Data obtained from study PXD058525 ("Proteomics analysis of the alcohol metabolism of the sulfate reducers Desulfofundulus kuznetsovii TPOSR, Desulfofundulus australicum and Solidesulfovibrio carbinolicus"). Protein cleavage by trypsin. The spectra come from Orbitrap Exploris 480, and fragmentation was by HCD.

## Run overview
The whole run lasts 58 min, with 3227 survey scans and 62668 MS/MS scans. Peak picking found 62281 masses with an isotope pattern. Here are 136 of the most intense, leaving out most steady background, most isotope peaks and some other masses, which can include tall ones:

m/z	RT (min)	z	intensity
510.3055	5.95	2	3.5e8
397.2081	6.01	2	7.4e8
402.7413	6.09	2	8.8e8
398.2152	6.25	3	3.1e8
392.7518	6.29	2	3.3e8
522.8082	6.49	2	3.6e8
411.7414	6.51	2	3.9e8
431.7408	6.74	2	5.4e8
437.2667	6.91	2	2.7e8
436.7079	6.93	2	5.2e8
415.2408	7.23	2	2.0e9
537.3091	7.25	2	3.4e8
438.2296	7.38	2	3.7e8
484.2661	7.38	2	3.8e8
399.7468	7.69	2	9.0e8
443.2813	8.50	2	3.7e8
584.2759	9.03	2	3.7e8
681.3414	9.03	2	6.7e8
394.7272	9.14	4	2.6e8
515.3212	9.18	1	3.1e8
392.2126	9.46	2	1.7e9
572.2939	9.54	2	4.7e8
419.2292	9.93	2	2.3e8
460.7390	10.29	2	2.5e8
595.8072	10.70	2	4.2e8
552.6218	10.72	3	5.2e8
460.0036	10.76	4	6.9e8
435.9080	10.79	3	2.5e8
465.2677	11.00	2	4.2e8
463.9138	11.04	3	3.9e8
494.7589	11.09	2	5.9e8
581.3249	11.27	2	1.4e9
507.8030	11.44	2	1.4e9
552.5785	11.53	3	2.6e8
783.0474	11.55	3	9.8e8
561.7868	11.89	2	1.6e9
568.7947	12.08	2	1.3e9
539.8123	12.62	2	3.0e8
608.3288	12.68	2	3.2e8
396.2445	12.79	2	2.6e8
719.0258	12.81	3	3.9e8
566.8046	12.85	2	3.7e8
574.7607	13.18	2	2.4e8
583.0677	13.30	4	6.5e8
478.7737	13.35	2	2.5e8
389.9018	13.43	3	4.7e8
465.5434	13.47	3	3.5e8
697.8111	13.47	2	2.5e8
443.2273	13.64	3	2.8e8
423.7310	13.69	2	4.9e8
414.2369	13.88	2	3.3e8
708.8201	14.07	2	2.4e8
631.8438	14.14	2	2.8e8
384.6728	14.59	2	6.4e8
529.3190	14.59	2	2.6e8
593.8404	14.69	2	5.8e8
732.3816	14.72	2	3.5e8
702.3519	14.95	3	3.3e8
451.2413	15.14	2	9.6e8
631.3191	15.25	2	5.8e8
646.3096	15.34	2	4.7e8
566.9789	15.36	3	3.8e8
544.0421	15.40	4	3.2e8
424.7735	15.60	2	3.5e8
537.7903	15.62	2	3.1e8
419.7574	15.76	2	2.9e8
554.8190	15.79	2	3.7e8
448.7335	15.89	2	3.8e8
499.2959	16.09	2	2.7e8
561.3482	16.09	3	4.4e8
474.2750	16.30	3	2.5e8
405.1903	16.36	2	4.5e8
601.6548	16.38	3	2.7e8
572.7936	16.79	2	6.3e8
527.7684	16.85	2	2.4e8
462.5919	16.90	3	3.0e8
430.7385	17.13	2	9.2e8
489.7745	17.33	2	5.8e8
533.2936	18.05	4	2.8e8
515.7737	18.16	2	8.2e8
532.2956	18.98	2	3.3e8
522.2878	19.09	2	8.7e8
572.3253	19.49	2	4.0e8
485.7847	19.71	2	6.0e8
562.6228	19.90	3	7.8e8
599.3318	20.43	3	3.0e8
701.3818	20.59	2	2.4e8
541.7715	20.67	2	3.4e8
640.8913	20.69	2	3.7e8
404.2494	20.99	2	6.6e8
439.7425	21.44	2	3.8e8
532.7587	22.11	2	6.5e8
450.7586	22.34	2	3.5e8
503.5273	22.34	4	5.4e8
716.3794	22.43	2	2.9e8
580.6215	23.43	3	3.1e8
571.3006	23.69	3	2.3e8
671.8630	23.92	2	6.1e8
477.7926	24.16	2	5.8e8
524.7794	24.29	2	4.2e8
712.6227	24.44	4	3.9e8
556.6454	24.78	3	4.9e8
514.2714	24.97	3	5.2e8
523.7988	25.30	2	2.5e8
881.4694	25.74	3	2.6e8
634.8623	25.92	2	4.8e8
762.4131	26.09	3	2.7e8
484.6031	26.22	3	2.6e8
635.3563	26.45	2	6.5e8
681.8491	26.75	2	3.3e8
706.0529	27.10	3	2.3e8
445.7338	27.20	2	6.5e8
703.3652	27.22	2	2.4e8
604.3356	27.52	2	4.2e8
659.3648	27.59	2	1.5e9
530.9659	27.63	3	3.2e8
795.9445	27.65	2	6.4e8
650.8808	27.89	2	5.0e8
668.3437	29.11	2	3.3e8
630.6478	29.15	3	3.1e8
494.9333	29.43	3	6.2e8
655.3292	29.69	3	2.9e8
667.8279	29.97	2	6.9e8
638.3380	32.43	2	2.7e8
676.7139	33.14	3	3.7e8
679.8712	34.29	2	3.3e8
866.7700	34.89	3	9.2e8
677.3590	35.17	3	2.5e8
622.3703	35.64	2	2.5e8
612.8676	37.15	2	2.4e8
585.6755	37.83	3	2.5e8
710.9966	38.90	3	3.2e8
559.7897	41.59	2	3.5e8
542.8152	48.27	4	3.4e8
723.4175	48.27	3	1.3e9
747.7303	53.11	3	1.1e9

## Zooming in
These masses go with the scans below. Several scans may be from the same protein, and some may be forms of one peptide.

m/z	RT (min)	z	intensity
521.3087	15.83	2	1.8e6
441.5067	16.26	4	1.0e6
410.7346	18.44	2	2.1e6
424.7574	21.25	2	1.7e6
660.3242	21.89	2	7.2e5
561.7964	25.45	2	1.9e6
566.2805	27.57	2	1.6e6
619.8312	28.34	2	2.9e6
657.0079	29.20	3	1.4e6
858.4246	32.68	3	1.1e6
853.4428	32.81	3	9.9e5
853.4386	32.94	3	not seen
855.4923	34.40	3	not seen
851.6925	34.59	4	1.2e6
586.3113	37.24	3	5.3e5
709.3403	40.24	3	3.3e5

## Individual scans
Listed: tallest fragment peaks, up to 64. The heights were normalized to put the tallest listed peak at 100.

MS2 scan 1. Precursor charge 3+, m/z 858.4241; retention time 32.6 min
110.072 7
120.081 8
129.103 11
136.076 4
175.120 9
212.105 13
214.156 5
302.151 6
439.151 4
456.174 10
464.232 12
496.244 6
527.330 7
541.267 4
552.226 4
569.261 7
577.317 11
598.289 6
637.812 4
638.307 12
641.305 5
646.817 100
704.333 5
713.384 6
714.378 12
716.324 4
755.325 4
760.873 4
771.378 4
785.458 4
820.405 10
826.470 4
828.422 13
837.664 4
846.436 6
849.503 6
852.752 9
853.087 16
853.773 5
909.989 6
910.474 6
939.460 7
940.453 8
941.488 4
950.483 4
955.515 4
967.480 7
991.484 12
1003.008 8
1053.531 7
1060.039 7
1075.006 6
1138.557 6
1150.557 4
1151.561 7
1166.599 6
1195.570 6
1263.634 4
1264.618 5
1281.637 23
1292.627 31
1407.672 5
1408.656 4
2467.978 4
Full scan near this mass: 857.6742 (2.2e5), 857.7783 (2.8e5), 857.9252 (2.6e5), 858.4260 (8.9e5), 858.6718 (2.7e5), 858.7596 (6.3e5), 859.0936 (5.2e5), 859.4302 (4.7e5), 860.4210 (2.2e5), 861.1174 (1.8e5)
Peak identities: y11++ (646.82), y11+ (1292.63), b12+ (1281.64), parent-NH3+++ isotope (853.09), b2+ (212.11), y7+ (828.42), y4+ (464.23), y6+ (714.38), y11-NH3++ (638.31), y8+ (991.48), y5+ (577.32), b4+ (456.17), parent-NH3+++ (852.75), y1+ (175.12), b9+ (940.45), imm(F) (120.08), y18++ (1003.01), b5+ (569.26), y17++ (967.48), b10+ (1053.53), imm(H) (110.07), y8++ (496.24), y16++ (909.99), y10+ (1195.57), y9+ (1138.56), internal-PGF (302.15), y10++ (598.29), b11+ (1166.60), y12++ (704.33), y12+ (1407.67), b12-NH3+ (1264.62), internal-PGFYNH (716.32), y11-H2O++ (637.81), b4-NH3+ (439.15), b5-NH3+ (552.23), y13++ (760.87), a5+ (541.27), b12-H2O+ (1263.63), b7+ (755.33), imm(Y) (136.08)
Best candidate: NPDELADKGLLDPGFYNHLSAMR
Probability correct: 99%

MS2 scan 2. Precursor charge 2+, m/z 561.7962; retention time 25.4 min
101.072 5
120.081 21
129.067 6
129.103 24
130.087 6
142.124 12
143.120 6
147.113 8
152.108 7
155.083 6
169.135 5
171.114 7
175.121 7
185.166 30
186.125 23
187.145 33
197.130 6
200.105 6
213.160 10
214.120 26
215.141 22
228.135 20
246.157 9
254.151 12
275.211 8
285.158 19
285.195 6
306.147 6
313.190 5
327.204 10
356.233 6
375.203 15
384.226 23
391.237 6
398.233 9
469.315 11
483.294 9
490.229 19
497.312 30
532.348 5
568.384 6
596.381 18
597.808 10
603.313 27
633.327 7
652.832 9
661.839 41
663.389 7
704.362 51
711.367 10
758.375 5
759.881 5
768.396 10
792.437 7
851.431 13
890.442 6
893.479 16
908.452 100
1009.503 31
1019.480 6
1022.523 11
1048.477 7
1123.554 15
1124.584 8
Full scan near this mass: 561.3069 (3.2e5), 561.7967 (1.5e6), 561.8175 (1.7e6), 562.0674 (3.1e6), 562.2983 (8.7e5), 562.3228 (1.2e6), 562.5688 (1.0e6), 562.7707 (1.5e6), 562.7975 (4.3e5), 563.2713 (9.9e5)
Peak identities: y8+ (908.45), y6+ (704.36), a2+ (187.15), y9+ (1009.50), y5+ (603.31), b2+ (215.14), imm(F) (120.08), y4+ (490.23), y3+ (375.20), y7+ (851.43), b3-H2O+ (254.15), y2+ (246.16), y1+ (175.12), b2-H2O+ (197.13), y8-H2O+ (890.44), internal-TGF (306.15)
Best candidate: LTGFTLDEAR
Probability correct: 99%
Probably co-isolated: IVGGVAVINVGAATETEMKEKK, 4+, precursor 561.82. Ions: y1+ (147.11), b2+ (213.16), y2+ (275.21), b4+ (327.20), b6+ (497.31), y4+ (532.35), b7+ (596.38), y5+ (663.39), y6+ (792.44), y7+ (893.48), y8+ (1022.52)

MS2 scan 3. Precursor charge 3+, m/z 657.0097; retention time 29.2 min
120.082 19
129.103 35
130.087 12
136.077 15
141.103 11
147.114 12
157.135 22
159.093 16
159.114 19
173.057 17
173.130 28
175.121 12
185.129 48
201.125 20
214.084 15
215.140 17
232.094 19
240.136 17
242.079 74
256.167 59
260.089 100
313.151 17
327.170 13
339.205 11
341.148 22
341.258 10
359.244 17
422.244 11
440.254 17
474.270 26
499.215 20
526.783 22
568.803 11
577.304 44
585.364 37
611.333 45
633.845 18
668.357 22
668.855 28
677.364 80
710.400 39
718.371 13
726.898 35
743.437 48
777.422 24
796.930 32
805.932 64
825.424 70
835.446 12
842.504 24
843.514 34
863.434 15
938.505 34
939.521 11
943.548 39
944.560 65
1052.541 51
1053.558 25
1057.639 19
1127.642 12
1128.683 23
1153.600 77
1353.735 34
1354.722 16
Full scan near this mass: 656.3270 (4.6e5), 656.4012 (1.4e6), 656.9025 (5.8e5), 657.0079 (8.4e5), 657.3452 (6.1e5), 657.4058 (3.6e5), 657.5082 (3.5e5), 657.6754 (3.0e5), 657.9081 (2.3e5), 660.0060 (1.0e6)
Peak identities: b3+ (260.09), y12++ (677.36), y10+ (1153.60), b3-H2O+ (242.08), y7+ (825.42), y15++ (805.93), y9+ (1052.54), y5+ (611.33), y10++ (577.30), y6+ (710.40), y13++ (726.90), y8+ (938.51), y12+ (1353.74), y15-H2O++ (796.93), y12-NH3++ (668.86), internal-TV-CO (173.13), y4+ (474.27), y14++ (777.42), y9++ (526.78), y12-H2O++ (668.36), b4-H2O+ (341.15), internal-TV (201.13), b6-H2O+ (499.22), a3+ (232.09), y11++ (633.85), internal-LT (215.14), y3+ (359.24), b2+ (173.06), y1+ (175.12)
Best candidate: DGSVGTVSLTNLDVHDIAR
Probability correct: 99%
Probably co-isolated: IAALTVSAPLIDK, 2+, precursor 656.40. Ions: y1+ (147.11), b2+ (185.13), b3+ (256.17), y5+ (585.36), y7+ (743.44), y8+ (842.50), y9+ (943.55)

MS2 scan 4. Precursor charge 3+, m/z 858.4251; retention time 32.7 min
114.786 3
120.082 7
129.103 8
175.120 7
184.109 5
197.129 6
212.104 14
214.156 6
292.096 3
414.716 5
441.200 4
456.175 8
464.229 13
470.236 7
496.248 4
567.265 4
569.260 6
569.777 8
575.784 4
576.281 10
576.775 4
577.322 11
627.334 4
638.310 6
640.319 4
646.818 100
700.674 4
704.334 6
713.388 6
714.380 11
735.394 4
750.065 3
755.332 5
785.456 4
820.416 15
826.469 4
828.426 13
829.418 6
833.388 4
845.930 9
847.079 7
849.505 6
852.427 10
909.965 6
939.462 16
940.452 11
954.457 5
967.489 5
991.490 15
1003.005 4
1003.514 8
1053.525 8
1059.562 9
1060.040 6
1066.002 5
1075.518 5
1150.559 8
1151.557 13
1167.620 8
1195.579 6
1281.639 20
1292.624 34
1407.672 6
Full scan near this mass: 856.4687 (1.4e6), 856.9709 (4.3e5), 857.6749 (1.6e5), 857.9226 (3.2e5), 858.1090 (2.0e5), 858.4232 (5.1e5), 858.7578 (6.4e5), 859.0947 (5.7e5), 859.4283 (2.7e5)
The same precursor as scan 1 and at about the same time. Shared peaks include that scan's y8++, y10+, y11+, y11++, y12+, y12++, y17++ and y18++.
Peak identities: y11++ (646.82), y11+ (1292.62), b12+ (1281.64), y22+++ (820.42), y8+ (991.49), b2+ (212.10), y7+ (828.43), y4+ (464.23), y5+ (577.32), y6+ (714.38), b9+ (940.45), parent-H2O+++ (852.43), y15++ (845.93), y19++ (1059.56), b10+ (1053.53), y9++ (569.78), y18++ isotope (1003.51), b4+ (456.18), imm(F) (120.08), y1+ (175.12), y10+ (1195.58), b5+ (569.26), y11-NH3++ (638.31), y16++ (909.97), y12++ (704.33), y12+ (1407.67), a2+ (184.11), b7+ (755.33), y17++ (967.49), y7++ (414.72), y18++ (1003.01), y8++ (496.25)
Best candidate: NPDELADKGLLDPGFYNHLSAMR
Probability correct: 99%

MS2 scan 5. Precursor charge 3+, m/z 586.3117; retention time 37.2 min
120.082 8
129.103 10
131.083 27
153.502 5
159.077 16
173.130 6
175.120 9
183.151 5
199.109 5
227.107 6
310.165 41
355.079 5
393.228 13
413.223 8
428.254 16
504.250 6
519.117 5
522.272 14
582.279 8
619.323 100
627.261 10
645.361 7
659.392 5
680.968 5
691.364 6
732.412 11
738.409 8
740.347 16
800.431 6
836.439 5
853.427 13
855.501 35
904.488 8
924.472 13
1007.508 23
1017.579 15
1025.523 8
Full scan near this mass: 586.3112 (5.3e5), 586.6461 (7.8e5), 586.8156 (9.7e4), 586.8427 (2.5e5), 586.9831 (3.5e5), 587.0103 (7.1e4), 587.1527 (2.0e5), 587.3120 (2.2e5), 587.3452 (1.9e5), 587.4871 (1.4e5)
Peak identities: y5+ (619.32), y5++ (310.17), a2+ (131.08), b10-H2O+ (1007.51), b7+ (740.35), b2+ (159.08), y9+ (1017.58), y4+ (522.27), b9+ (924.47), b8+ (853.43), y3+ (393.23), y6+ (732.41), b6+ (627.26), y1+ (175.12), b10+ (1025.52), imm(F) (120.08), y8+ (904.49)
Best candidate: SAAMEHILATLPEFAR
Probability correct: 99%

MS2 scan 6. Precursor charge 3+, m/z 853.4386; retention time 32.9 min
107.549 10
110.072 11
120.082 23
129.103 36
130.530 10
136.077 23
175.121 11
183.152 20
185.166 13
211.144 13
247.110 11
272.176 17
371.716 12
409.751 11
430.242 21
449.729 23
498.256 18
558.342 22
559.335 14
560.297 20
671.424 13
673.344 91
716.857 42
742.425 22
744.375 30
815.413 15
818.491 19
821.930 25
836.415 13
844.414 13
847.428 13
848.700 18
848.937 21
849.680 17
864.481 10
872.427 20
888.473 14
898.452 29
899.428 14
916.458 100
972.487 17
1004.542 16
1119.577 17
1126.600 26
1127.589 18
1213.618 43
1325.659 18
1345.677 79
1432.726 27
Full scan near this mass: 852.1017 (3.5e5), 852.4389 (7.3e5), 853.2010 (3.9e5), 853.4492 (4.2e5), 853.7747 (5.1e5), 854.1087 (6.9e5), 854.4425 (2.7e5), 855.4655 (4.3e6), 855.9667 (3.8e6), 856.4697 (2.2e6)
Peak identities: b8+ (916.46), y12++ (673.34), y12+ (1345.68), b11+ (1213.62), y13++ (716.86), b6+ (744.38), b8-H2O+ (898.45), y13+ (1432.73), b10+ (1126.60), y15++ (821.93), b8-H2O++ (449.73), imm(F) (120.08), y5+ (558.34), y4+ (430.24), y10++ (560.30), internal-PL-CO (183.15), y7+ (818.49), b9-H2O++ (498.26), y2+ (272.18), y10+ (1119.58), y9+ (1004.54), b7+ (815.41), b8-NH3+ (899.43), internal-PL (211.14), y6+ (671.42), parent-H2O+++ (847.43), y1+ (175.12), y7++ (409.75)
Best candidate: RPDLFDATPLSPEDADFLKGTPR
Probability correct: 99%

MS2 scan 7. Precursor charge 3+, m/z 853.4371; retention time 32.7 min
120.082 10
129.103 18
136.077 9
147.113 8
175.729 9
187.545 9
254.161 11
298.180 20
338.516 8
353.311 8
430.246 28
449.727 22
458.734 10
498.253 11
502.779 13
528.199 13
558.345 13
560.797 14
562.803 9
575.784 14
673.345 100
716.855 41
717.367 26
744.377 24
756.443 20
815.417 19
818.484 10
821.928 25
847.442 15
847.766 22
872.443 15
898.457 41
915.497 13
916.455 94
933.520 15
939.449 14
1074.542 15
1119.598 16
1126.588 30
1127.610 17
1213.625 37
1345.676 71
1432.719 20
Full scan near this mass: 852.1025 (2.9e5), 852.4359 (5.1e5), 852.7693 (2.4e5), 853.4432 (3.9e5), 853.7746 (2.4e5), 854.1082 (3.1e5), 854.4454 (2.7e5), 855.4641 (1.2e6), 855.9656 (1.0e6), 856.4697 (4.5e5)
The same precursor as scan 6 and at about the same time. Shared peaks include scan 6's y5+, y7+, y10+, y12+, y12++, y13+, y13++ and y15++.
Peak identities: y12++ (673.35), b8+ (916.46), y12+ (1345.68), b8-H2O+ (898.46), y13++ (716.86), b11+ (1213.63), b10+ (1126.59), y4+ (430.25), y15++ (821.93), b6+ (744.38), b8-H2O++ (449.73), parent-NH3+++ (847.77), y13+ (1432.72), b7+ (815.42), y10+ (1119.60), y8+ (933.52), parent-H2O+++ (847.44), y16++ (872.44), y9++ (502.78), y5+ (558.35), y8-H2O+ (915.50), internal-PEDAD (528.20), b9-H2O++ (498.25), b2+ (254.16), y7+ (818.48), b8++ (458.73), imm(F) (120.08)
Best candidate: RPDLFDATPLSPEDADFLKGTPR
Probability correct: 99%

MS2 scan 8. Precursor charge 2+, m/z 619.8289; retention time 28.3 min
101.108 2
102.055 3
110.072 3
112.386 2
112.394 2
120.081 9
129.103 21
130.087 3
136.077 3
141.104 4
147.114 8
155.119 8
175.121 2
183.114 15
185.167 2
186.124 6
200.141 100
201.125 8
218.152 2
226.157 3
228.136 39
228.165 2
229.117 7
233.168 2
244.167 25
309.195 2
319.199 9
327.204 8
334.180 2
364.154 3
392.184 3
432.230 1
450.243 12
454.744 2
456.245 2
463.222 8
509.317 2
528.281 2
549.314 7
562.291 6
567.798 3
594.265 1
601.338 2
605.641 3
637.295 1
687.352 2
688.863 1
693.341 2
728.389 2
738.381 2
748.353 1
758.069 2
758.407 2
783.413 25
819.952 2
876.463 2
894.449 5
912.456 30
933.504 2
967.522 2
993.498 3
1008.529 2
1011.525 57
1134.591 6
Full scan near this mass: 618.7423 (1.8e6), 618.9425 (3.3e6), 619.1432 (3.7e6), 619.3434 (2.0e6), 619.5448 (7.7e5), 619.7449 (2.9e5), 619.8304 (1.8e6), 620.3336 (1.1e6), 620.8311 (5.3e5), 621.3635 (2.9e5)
Peak identities: a2+ (200.14), y9+ (1011.53), b2+ (228.14), y8+ (912.46), y7+ (783.41), y1-H2O+ (129.10), y4+ (450.24), y3+ (319.20), b3+ (327.20), internal-VEYA (463.22), y2-NH3+ (201.13), y1+ (147.11), y5+ (549.31), y8-H2O+ (894.45), internal-VEY (392.18), y1-NH3+ (130.09), internal-EYA (364.15), imm(Y) (136.08), imm(E) (102.06), y2+ (218.15), b4+ (456.25), internal-YAV (334.18), imm(K) (101.11), b3-H2O+ (309.20), y4-H2O+ (432.23)
Best candidate: NIVEYAVMTAK
Probability correct: 99%

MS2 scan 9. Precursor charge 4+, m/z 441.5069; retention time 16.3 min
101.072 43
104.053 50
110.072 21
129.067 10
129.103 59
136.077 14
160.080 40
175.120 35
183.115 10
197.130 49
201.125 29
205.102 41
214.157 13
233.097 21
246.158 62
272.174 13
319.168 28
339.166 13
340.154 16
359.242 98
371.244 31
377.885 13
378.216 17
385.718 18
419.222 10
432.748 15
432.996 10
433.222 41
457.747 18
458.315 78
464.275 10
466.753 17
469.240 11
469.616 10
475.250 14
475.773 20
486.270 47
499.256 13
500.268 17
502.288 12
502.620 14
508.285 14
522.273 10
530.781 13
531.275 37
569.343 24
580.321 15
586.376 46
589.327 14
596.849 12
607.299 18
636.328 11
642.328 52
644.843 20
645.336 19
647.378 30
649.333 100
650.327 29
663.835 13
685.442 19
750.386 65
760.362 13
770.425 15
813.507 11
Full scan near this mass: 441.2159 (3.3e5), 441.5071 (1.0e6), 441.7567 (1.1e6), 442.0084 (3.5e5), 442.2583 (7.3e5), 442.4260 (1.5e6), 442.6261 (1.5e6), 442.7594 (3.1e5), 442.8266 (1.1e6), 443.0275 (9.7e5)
Peak identities: y3+ (359.24), y4+ (458.32), y2+ (246.16), y5+ (586.38), a1+ (101.07), b9-NH3++ (531.28), y1+ (175.12), y11++ (647.38), y5-NH3+ (569.34), imm(H) (110.07), b11-NH3++ (644.84), y8++ (475.77), y6+ (685.44), b8-H2O++ (466.75), b3-NH3+ (340.15), b10-H2O++ (580.32), b10++ (589.33), a2+ (214.16), b9-H2O++ (530.78), b3-H2O+ (339.17), y10++ (596.85), y7+ (813.51), y12+++ (469.62)
Best candidate: QLDLTNKHQVQVIAR
Probability correct: 99%
Probably co-isolated: MTYDVPR, 2+, precursor 441.22. Ions: b2+ (233.10), y2+ (272.17), y3+ (371.24), y4+ (486.27), y5+ (649.33), y6+ (750.39)

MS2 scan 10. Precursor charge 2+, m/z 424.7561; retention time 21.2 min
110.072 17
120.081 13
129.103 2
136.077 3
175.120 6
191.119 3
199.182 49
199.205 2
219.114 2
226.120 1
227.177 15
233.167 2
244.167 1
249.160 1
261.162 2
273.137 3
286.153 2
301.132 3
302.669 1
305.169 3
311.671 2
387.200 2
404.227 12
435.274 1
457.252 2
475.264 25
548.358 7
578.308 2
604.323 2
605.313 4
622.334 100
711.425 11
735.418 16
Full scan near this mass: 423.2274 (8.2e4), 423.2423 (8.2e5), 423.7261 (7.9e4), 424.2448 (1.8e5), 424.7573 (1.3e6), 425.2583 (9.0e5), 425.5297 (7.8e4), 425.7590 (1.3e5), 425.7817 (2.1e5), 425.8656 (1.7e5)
Peak identities: y5+ (622.33), a2+ (199.18), y4+ (475.26), y6+ (735.42), b2+ (227.18), imm(F) (120.08), y3+ (404.23), y1+ (175.12), y5-NH3+ (605.31), internal-FA-CO (191.12), y5-H2O+ (604.32), internal-FA (219.11), internal-LF-CO (233.17), y2-NH3+ (286.15), y3-NH3+ (387.20), y4-H2O+ (457.25), internal-LF (261.16), y5++ (311.67), y5-H2O++ (302.67)
Best candidate: LLFATQR
Probability correct: 99%

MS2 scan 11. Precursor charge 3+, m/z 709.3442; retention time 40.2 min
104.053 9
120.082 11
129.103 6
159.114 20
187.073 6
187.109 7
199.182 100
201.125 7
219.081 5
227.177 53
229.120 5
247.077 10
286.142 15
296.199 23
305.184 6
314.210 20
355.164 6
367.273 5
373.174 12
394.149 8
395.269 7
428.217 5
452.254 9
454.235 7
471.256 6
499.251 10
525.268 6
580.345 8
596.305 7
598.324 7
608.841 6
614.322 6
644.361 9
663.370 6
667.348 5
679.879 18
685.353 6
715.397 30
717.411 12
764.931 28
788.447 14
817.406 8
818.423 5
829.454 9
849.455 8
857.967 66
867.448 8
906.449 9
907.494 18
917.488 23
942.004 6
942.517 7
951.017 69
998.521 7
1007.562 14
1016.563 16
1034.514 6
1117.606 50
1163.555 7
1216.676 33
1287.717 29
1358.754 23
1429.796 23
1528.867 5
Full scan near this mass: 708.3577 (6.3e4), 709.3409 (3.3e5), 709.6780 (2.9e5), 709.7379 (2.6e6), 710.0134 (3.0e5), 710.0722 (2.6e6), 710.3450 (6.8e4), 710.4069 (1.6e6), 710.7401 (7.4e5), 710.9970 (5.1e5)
Peak identities: imm(F) (120.08), b2+ (247.08), imm(M) (104.05), y9+ (906.45), b3+ (394.15), y15++ (817.41), y11+ (1163.56), y1-H2O+ (129.10), y10+ (1034.51), y6+ (663.37), a2+ (219.08)
Best candidate: MDFVEELVEQGADGMATRK
Probability correct: 90%
Probably co-isolated: ILSVGEVAAAVTVEAHKFSAK, 3+, precursor 709.74. Ions: b2+ (227.18), y3+ (305.18), b3+ (314.21), y4+ (452.25), y6+ (717.41), y7+ (788.45), y8+ (917.49), y9+ (1016.56), y10+ (1117.61), y11+ (1216.68), y12+ (1287.72), y13+ (1358.75), y14+ (1429.80), y15+ (1528.87)

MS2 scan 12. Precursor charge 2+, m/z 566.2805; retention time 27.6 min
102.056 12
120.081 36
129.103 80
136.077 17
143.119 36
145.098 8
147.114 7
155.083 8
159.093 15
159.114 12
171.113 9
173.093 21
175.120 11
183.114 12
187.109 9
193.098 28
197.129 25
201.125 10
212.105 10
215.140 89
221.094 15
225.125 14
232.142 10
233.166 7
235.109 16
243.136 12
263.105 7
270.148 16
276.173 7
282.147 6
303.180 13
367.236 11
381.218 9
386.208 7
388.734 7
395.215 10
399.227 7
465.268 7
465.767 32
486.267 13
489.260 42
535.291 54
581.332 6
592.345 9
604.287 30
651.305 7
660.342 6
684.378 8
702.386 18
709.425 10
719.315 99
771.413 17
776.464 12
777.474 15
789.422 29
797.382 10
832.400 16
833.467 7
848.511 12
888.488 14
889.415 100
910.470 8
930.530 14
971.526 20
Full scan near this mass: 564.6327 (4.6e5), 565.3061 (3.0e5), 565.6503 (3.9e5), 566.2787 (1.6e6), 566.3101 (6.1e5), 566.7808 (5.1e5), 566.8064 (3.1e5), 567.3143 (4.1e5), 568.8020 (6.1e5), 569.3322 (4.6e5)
Peak identities: y8+ (889.42), y6+ (719.32), a2+ (215.14), y4+ (489.26), y5+ (604.29), y7+ (832.40), imm(W) (159.09), b2-H2O+ (225.13), y3+ (303.18), b2+ (243.14), a1+ (102.06), y1+ (175.12), y2+ (232.14), internal-IGID (399.23), b3-H2O+ (282.15)
Best candidate: EIGIDDWAGR
Probability correct: 99%
Probably co-isolated: GYLFDPGYAK, 2+, precursor 565.78. Ions: y1+ (147.11), b2+ (221.09), y3+ (381.22), y5+ (535.29), y7+ (797.38), y8+ (910.47)

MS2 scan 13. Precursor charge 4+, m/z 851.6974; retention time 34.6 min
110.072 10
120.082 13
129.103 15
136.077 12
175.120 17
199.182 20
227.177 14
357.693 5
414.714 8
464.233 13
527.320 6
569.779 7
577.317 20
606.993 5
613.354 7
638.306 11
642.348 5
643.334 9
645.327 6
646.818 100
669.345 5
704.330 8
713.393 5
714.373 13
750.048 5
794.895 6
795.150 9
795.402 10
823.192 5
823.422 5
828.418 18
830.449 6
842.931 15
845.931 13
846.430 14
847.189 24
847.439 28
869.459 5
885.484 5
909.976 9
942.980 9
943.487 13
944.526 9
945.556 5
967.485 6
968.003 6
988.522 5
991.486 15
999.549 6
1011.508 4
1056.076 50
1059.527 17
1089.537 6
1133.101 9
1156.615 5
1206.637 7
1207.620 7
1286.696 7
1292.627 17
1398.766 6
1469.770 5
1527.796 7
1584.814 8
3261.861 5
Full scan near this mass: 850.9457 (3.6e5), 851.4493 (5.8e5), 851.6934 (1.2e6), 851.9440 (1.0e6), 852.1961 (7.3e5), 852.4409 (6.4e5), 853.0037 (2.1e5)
Peak identities: y11++ (646.82), b19++ (1056.08), parent-NH3++++ isotope (847.44), parent-NH3++++ (847.19), a2+ (199.18), y5+ (577.32), y7+ (828.42), y11+ (1292.63), y1+ (175.12), y28+++ (1059.53), y8+ (991.49), y15++ isotope (846.43), b2+ (227.18), y4+ (464.23), y6+ (714.37), imm(F) (120.08), y15++ (845.93), imm(Y) (136.08), y11-NH3++ (638.31), imm(H) (110.07), y28++++ 2nd isotope (795.40), y28++++ isotope (795.15), y16++ (909.98), b21++ (1133.10), b11++ (643.33), b8+ (944.53), b14+ (1584.81), y12++ (704.33), y7++ (414.71), y9++ (569.78), b22++ (1206.64), y17+++ (645.33), y17++ (967.49), y28++++ (794.90), b10+ (1156.62), y16+++ (606.99), y6++ (357.69), b13+ (1469.77)
Best candidate: LLFATQRNPDELADKGLLDPGFYNHLSAMR as its M+1 isotope
Probability correct: 99%

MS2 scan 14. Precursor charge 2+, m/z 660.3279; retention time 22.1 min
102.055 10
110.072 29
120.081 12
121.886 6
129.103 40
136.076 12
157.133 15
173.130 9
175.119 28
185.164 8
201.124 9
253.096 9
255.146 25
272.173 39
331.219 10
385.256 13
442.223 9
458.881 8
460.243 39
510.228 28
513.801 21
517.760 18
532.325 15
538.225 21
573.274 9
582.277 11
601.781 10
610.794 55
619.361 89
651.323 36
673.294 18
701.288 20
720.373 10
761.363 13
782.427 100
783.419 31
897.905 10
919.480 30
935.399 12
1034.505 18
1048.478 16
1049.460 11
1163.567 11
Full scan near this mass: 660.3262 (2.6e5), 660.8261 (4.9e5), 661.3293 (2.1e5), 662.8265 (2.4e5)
Peak identities: y6+ (782.43), y5+ (619.36), y10++ (610.79), a2+ (129.10), y2+ (272.17), y7++ (460.24), parent-H2O++ (651.32), y7+ (919.48), imm(H) (110.07), y1+ (175.12), y2-NH3+ (255.15), b5+ (538.23), b6+ (701.29), y8++ (517.76), a6+ (673.29), y8+ (1034.51), b9+ (1048.48), y4+ (532.33), y3+ (385.26), imm(F) (120.08), imm(Y) (136.08), b8+ (935.40), y9+ (1163.57), y9++ (582.28), y10-H2O++ (601.78), imm(E) (102.06), internal-DH (253.10), b10++ (573.27)
Best candidate: VGEDHYSFIPR
Probability correct: 99%

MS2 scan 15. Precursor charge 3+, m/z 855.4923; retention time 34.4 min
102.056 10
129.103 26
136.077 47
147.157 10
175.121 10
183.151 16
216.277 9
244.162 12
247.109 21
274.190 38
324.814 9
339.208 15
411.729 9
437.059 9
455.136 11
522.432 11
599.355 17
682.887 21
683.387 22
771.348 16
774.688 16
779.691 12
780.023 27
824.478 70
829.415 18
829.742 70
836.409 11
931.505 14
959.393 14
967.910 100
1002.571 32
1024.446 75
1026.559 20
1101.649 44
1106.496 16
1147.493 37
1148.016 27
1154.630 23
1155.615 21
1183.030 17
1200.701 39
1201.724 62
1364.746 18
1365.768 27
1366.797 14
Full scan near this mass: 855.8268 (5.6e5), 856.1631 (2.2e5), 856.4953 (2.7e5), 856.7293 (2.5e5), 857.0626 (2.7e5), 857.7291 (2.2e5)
Peak identities: y7+ (824.48), b11+ (1101.65), b12+ (1200.70), y2+ (274.19), b10+ (1002.57), y11+ (1154.63), y13++ isotope (683.39), y13++ (682.89), y9+ (1026.56), y13+ (1364.75), y5+ (599.36), internal-QPI (339.21), y1+ (175.12), imm(E) (102.06)
Best candidate: KLAAFLETGAVVPLGATTPQPIDVR
Probability correct: 90%

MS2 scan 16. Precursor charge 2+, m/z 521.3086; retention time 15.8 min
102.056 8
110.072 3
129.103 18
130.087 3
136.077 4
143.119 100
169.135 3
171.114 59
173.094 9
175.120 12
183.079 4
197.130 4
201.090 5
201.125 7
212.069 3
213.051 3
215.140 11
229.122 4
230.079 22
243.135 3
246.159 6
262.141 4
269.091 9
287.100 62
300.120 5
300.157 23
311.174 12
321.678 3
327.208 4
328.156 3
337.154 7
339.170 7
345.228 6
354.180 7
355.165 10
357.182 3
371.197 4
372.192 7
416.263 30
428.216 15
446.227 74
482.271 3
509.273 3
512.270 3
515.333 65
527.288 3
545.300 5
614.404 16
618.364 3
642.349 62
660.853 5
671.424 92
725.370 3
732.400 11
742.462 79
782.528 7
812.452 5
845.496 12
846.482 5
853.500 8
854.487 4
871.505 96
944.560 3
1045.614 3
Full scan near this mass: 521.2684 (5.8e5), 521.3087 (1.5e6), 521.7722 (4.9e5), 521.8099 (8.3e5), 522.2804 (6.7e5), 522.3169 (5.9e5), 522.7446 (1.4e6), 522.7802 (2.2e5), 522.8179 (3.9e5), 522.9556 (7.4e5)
Peak identities: a2+ (143.12), y9+ (871.51), y7+ (671.42), y8+ (742.46), y5+ (515.33), b2+ (171.11), y4+ (416.26), b3+ (300.16), y6+ (614.40), b5+ (428.22), y1+ (175.12), internal-EA-CO (173.09), imm(E) (102.06), y9-H2O+ (853.50), internal-VE-CO (201.13), y2+ (246.16), y3+ (345.23), internal-EA (201.09), internal-VE (229.12), y9-NH3+ (854.49), b4+ (371.20), internal-EA-H2O (183.08), internal-VEAG (357.18), b6+ (527.29), b6-H2O+ (509.27)
Best candidate: AVEAGVVAVAR
Probability correct: 99%

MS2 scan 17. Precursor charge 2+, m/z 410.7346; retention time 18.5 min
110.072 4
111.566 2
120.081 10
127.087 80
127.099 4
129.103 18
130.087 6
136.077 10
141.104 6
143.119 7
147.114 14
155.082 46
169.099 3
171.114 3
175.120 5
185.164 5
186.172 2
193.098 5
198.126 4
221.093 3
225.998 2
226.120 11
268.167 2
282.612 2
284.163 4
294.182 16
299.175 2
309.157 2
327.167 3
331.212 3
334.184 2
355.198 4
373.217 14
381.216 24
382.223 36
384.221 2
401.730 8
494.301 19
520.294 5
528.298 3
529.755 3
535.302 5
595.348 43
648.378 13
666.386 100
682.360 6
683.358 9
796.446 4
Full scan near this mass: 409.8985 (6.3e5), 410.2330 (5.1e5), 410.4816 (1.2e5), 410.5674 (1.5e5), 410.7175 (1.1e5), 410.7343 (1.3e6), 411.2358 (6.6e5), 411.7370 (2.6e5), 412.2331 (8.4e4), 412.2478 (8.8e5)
Peak identities: y6+ (666.39), a2+ (127.09), b2+ (155.08), y5+ (595.35), y7++ (382.22), y3+ (381.22), y4+ (494.30), y1-H2O+ (129.10), y2+ (294.18), y1+ (147.11), y7-H2O++ (373.22), y6-H2O+ (648.38), b3+ (226.12), imm(F) (120.08), parent-H2O++ (401.73), y1-NH3+ (130.09), internal-PA-CO (141.10), a3+ (198.13), internal-PA (169.10), b4+ (327.17), b4-H2O+ (309.16), a4+ (299.18)
Best candidate: GPATLSFK
Probability correct: 98%

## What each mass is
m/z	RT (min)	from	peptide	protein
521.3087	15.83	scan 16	AVEAGVVAVAR	trmD
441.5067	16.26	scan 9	QLDLTNKHQVQVIAR	TrkA family potassium uptake protein (A0A4P6HX25)
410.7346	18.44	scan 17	GPATLSFK	trmD
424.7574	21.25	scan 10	LLFATQR	Transcriptional regulator (A0A4V0YQG2)
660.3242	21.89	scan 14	VGEDHYSFIPR	TrkA family potassium uptake protein (A0A4P6HX25)
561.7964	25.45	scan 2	LTGFTLDEAR	Transcriptional regulator (A0A4V0YQG2)
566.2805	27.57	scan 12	EIGIDDWAGR	TrkA family potassium uptake protein (A0A4P6HX25)
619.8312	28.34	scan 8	NIVEYAVMTAK	Transcriptional regulator (A0A4V0YQG2)
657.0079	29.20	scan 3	DGSVGTVSLTNLDVHDIAR	trmD
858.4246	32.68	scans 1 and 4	NPDELADKGLLDPGFYNHLSAMR	Transcriptional regulator (A0A4V0YQG2)
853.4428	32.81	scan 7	RPDLFDATPLSPEDADFLKGTPR	trmD
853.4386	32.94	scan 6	RPDLFDATPLSPEDADFLKGTPR	trmD
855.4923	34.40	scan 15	KLAAFLETGAVVPLGATTPQPIDVR	Transcriptional regulator (A0A4V0YQG2)
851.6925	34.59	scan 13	LLFATQRNPDELADKGLLDPGFYNHLSAMR as its M+1 isotope	Transcriptional regulator (A0A4V0YQG2)
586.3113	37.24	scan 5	SAAMEHILATLPEFAR	Transcriptional regulator (A0A4V0YQG2)
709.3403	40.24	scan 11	MDFVEELVEQGADGMATRK	Transcriptional regulator (A0A4V0YQG2)

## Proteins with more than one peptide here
- Scans 1, 2, 4, 5, 8, 10, 11, 13 and 15: 8 peptides of Transcriptional regulator (C3Y92_02630, A0A4V0YQG2, Solidesulfovibrio carbinolicus). These scans cover residues 47-56, 117-135, 145-160, 251-305 and 362-372 of its 423 residues.
- Scans 3, 6, 7, 16 and 17: 4 peptides of tRNA (guanine-N(1)-)-methyltransferase (trmD, A0A4P6HHH4, Solidesulfovibrio carbinolicus). These scans cover residues 25-35, 216-238, 258-276 and 355-362 of its 425 residues.
- Scans 9, 12 and 14: 3 peptides of TrkA family potassium uptake protein (C3Y92_00450, A0A4P6HX25, Solidesulfovibrio carbinolicus). These scans cover residues 152-161, 165-179 and 182-192 of its 217 residues.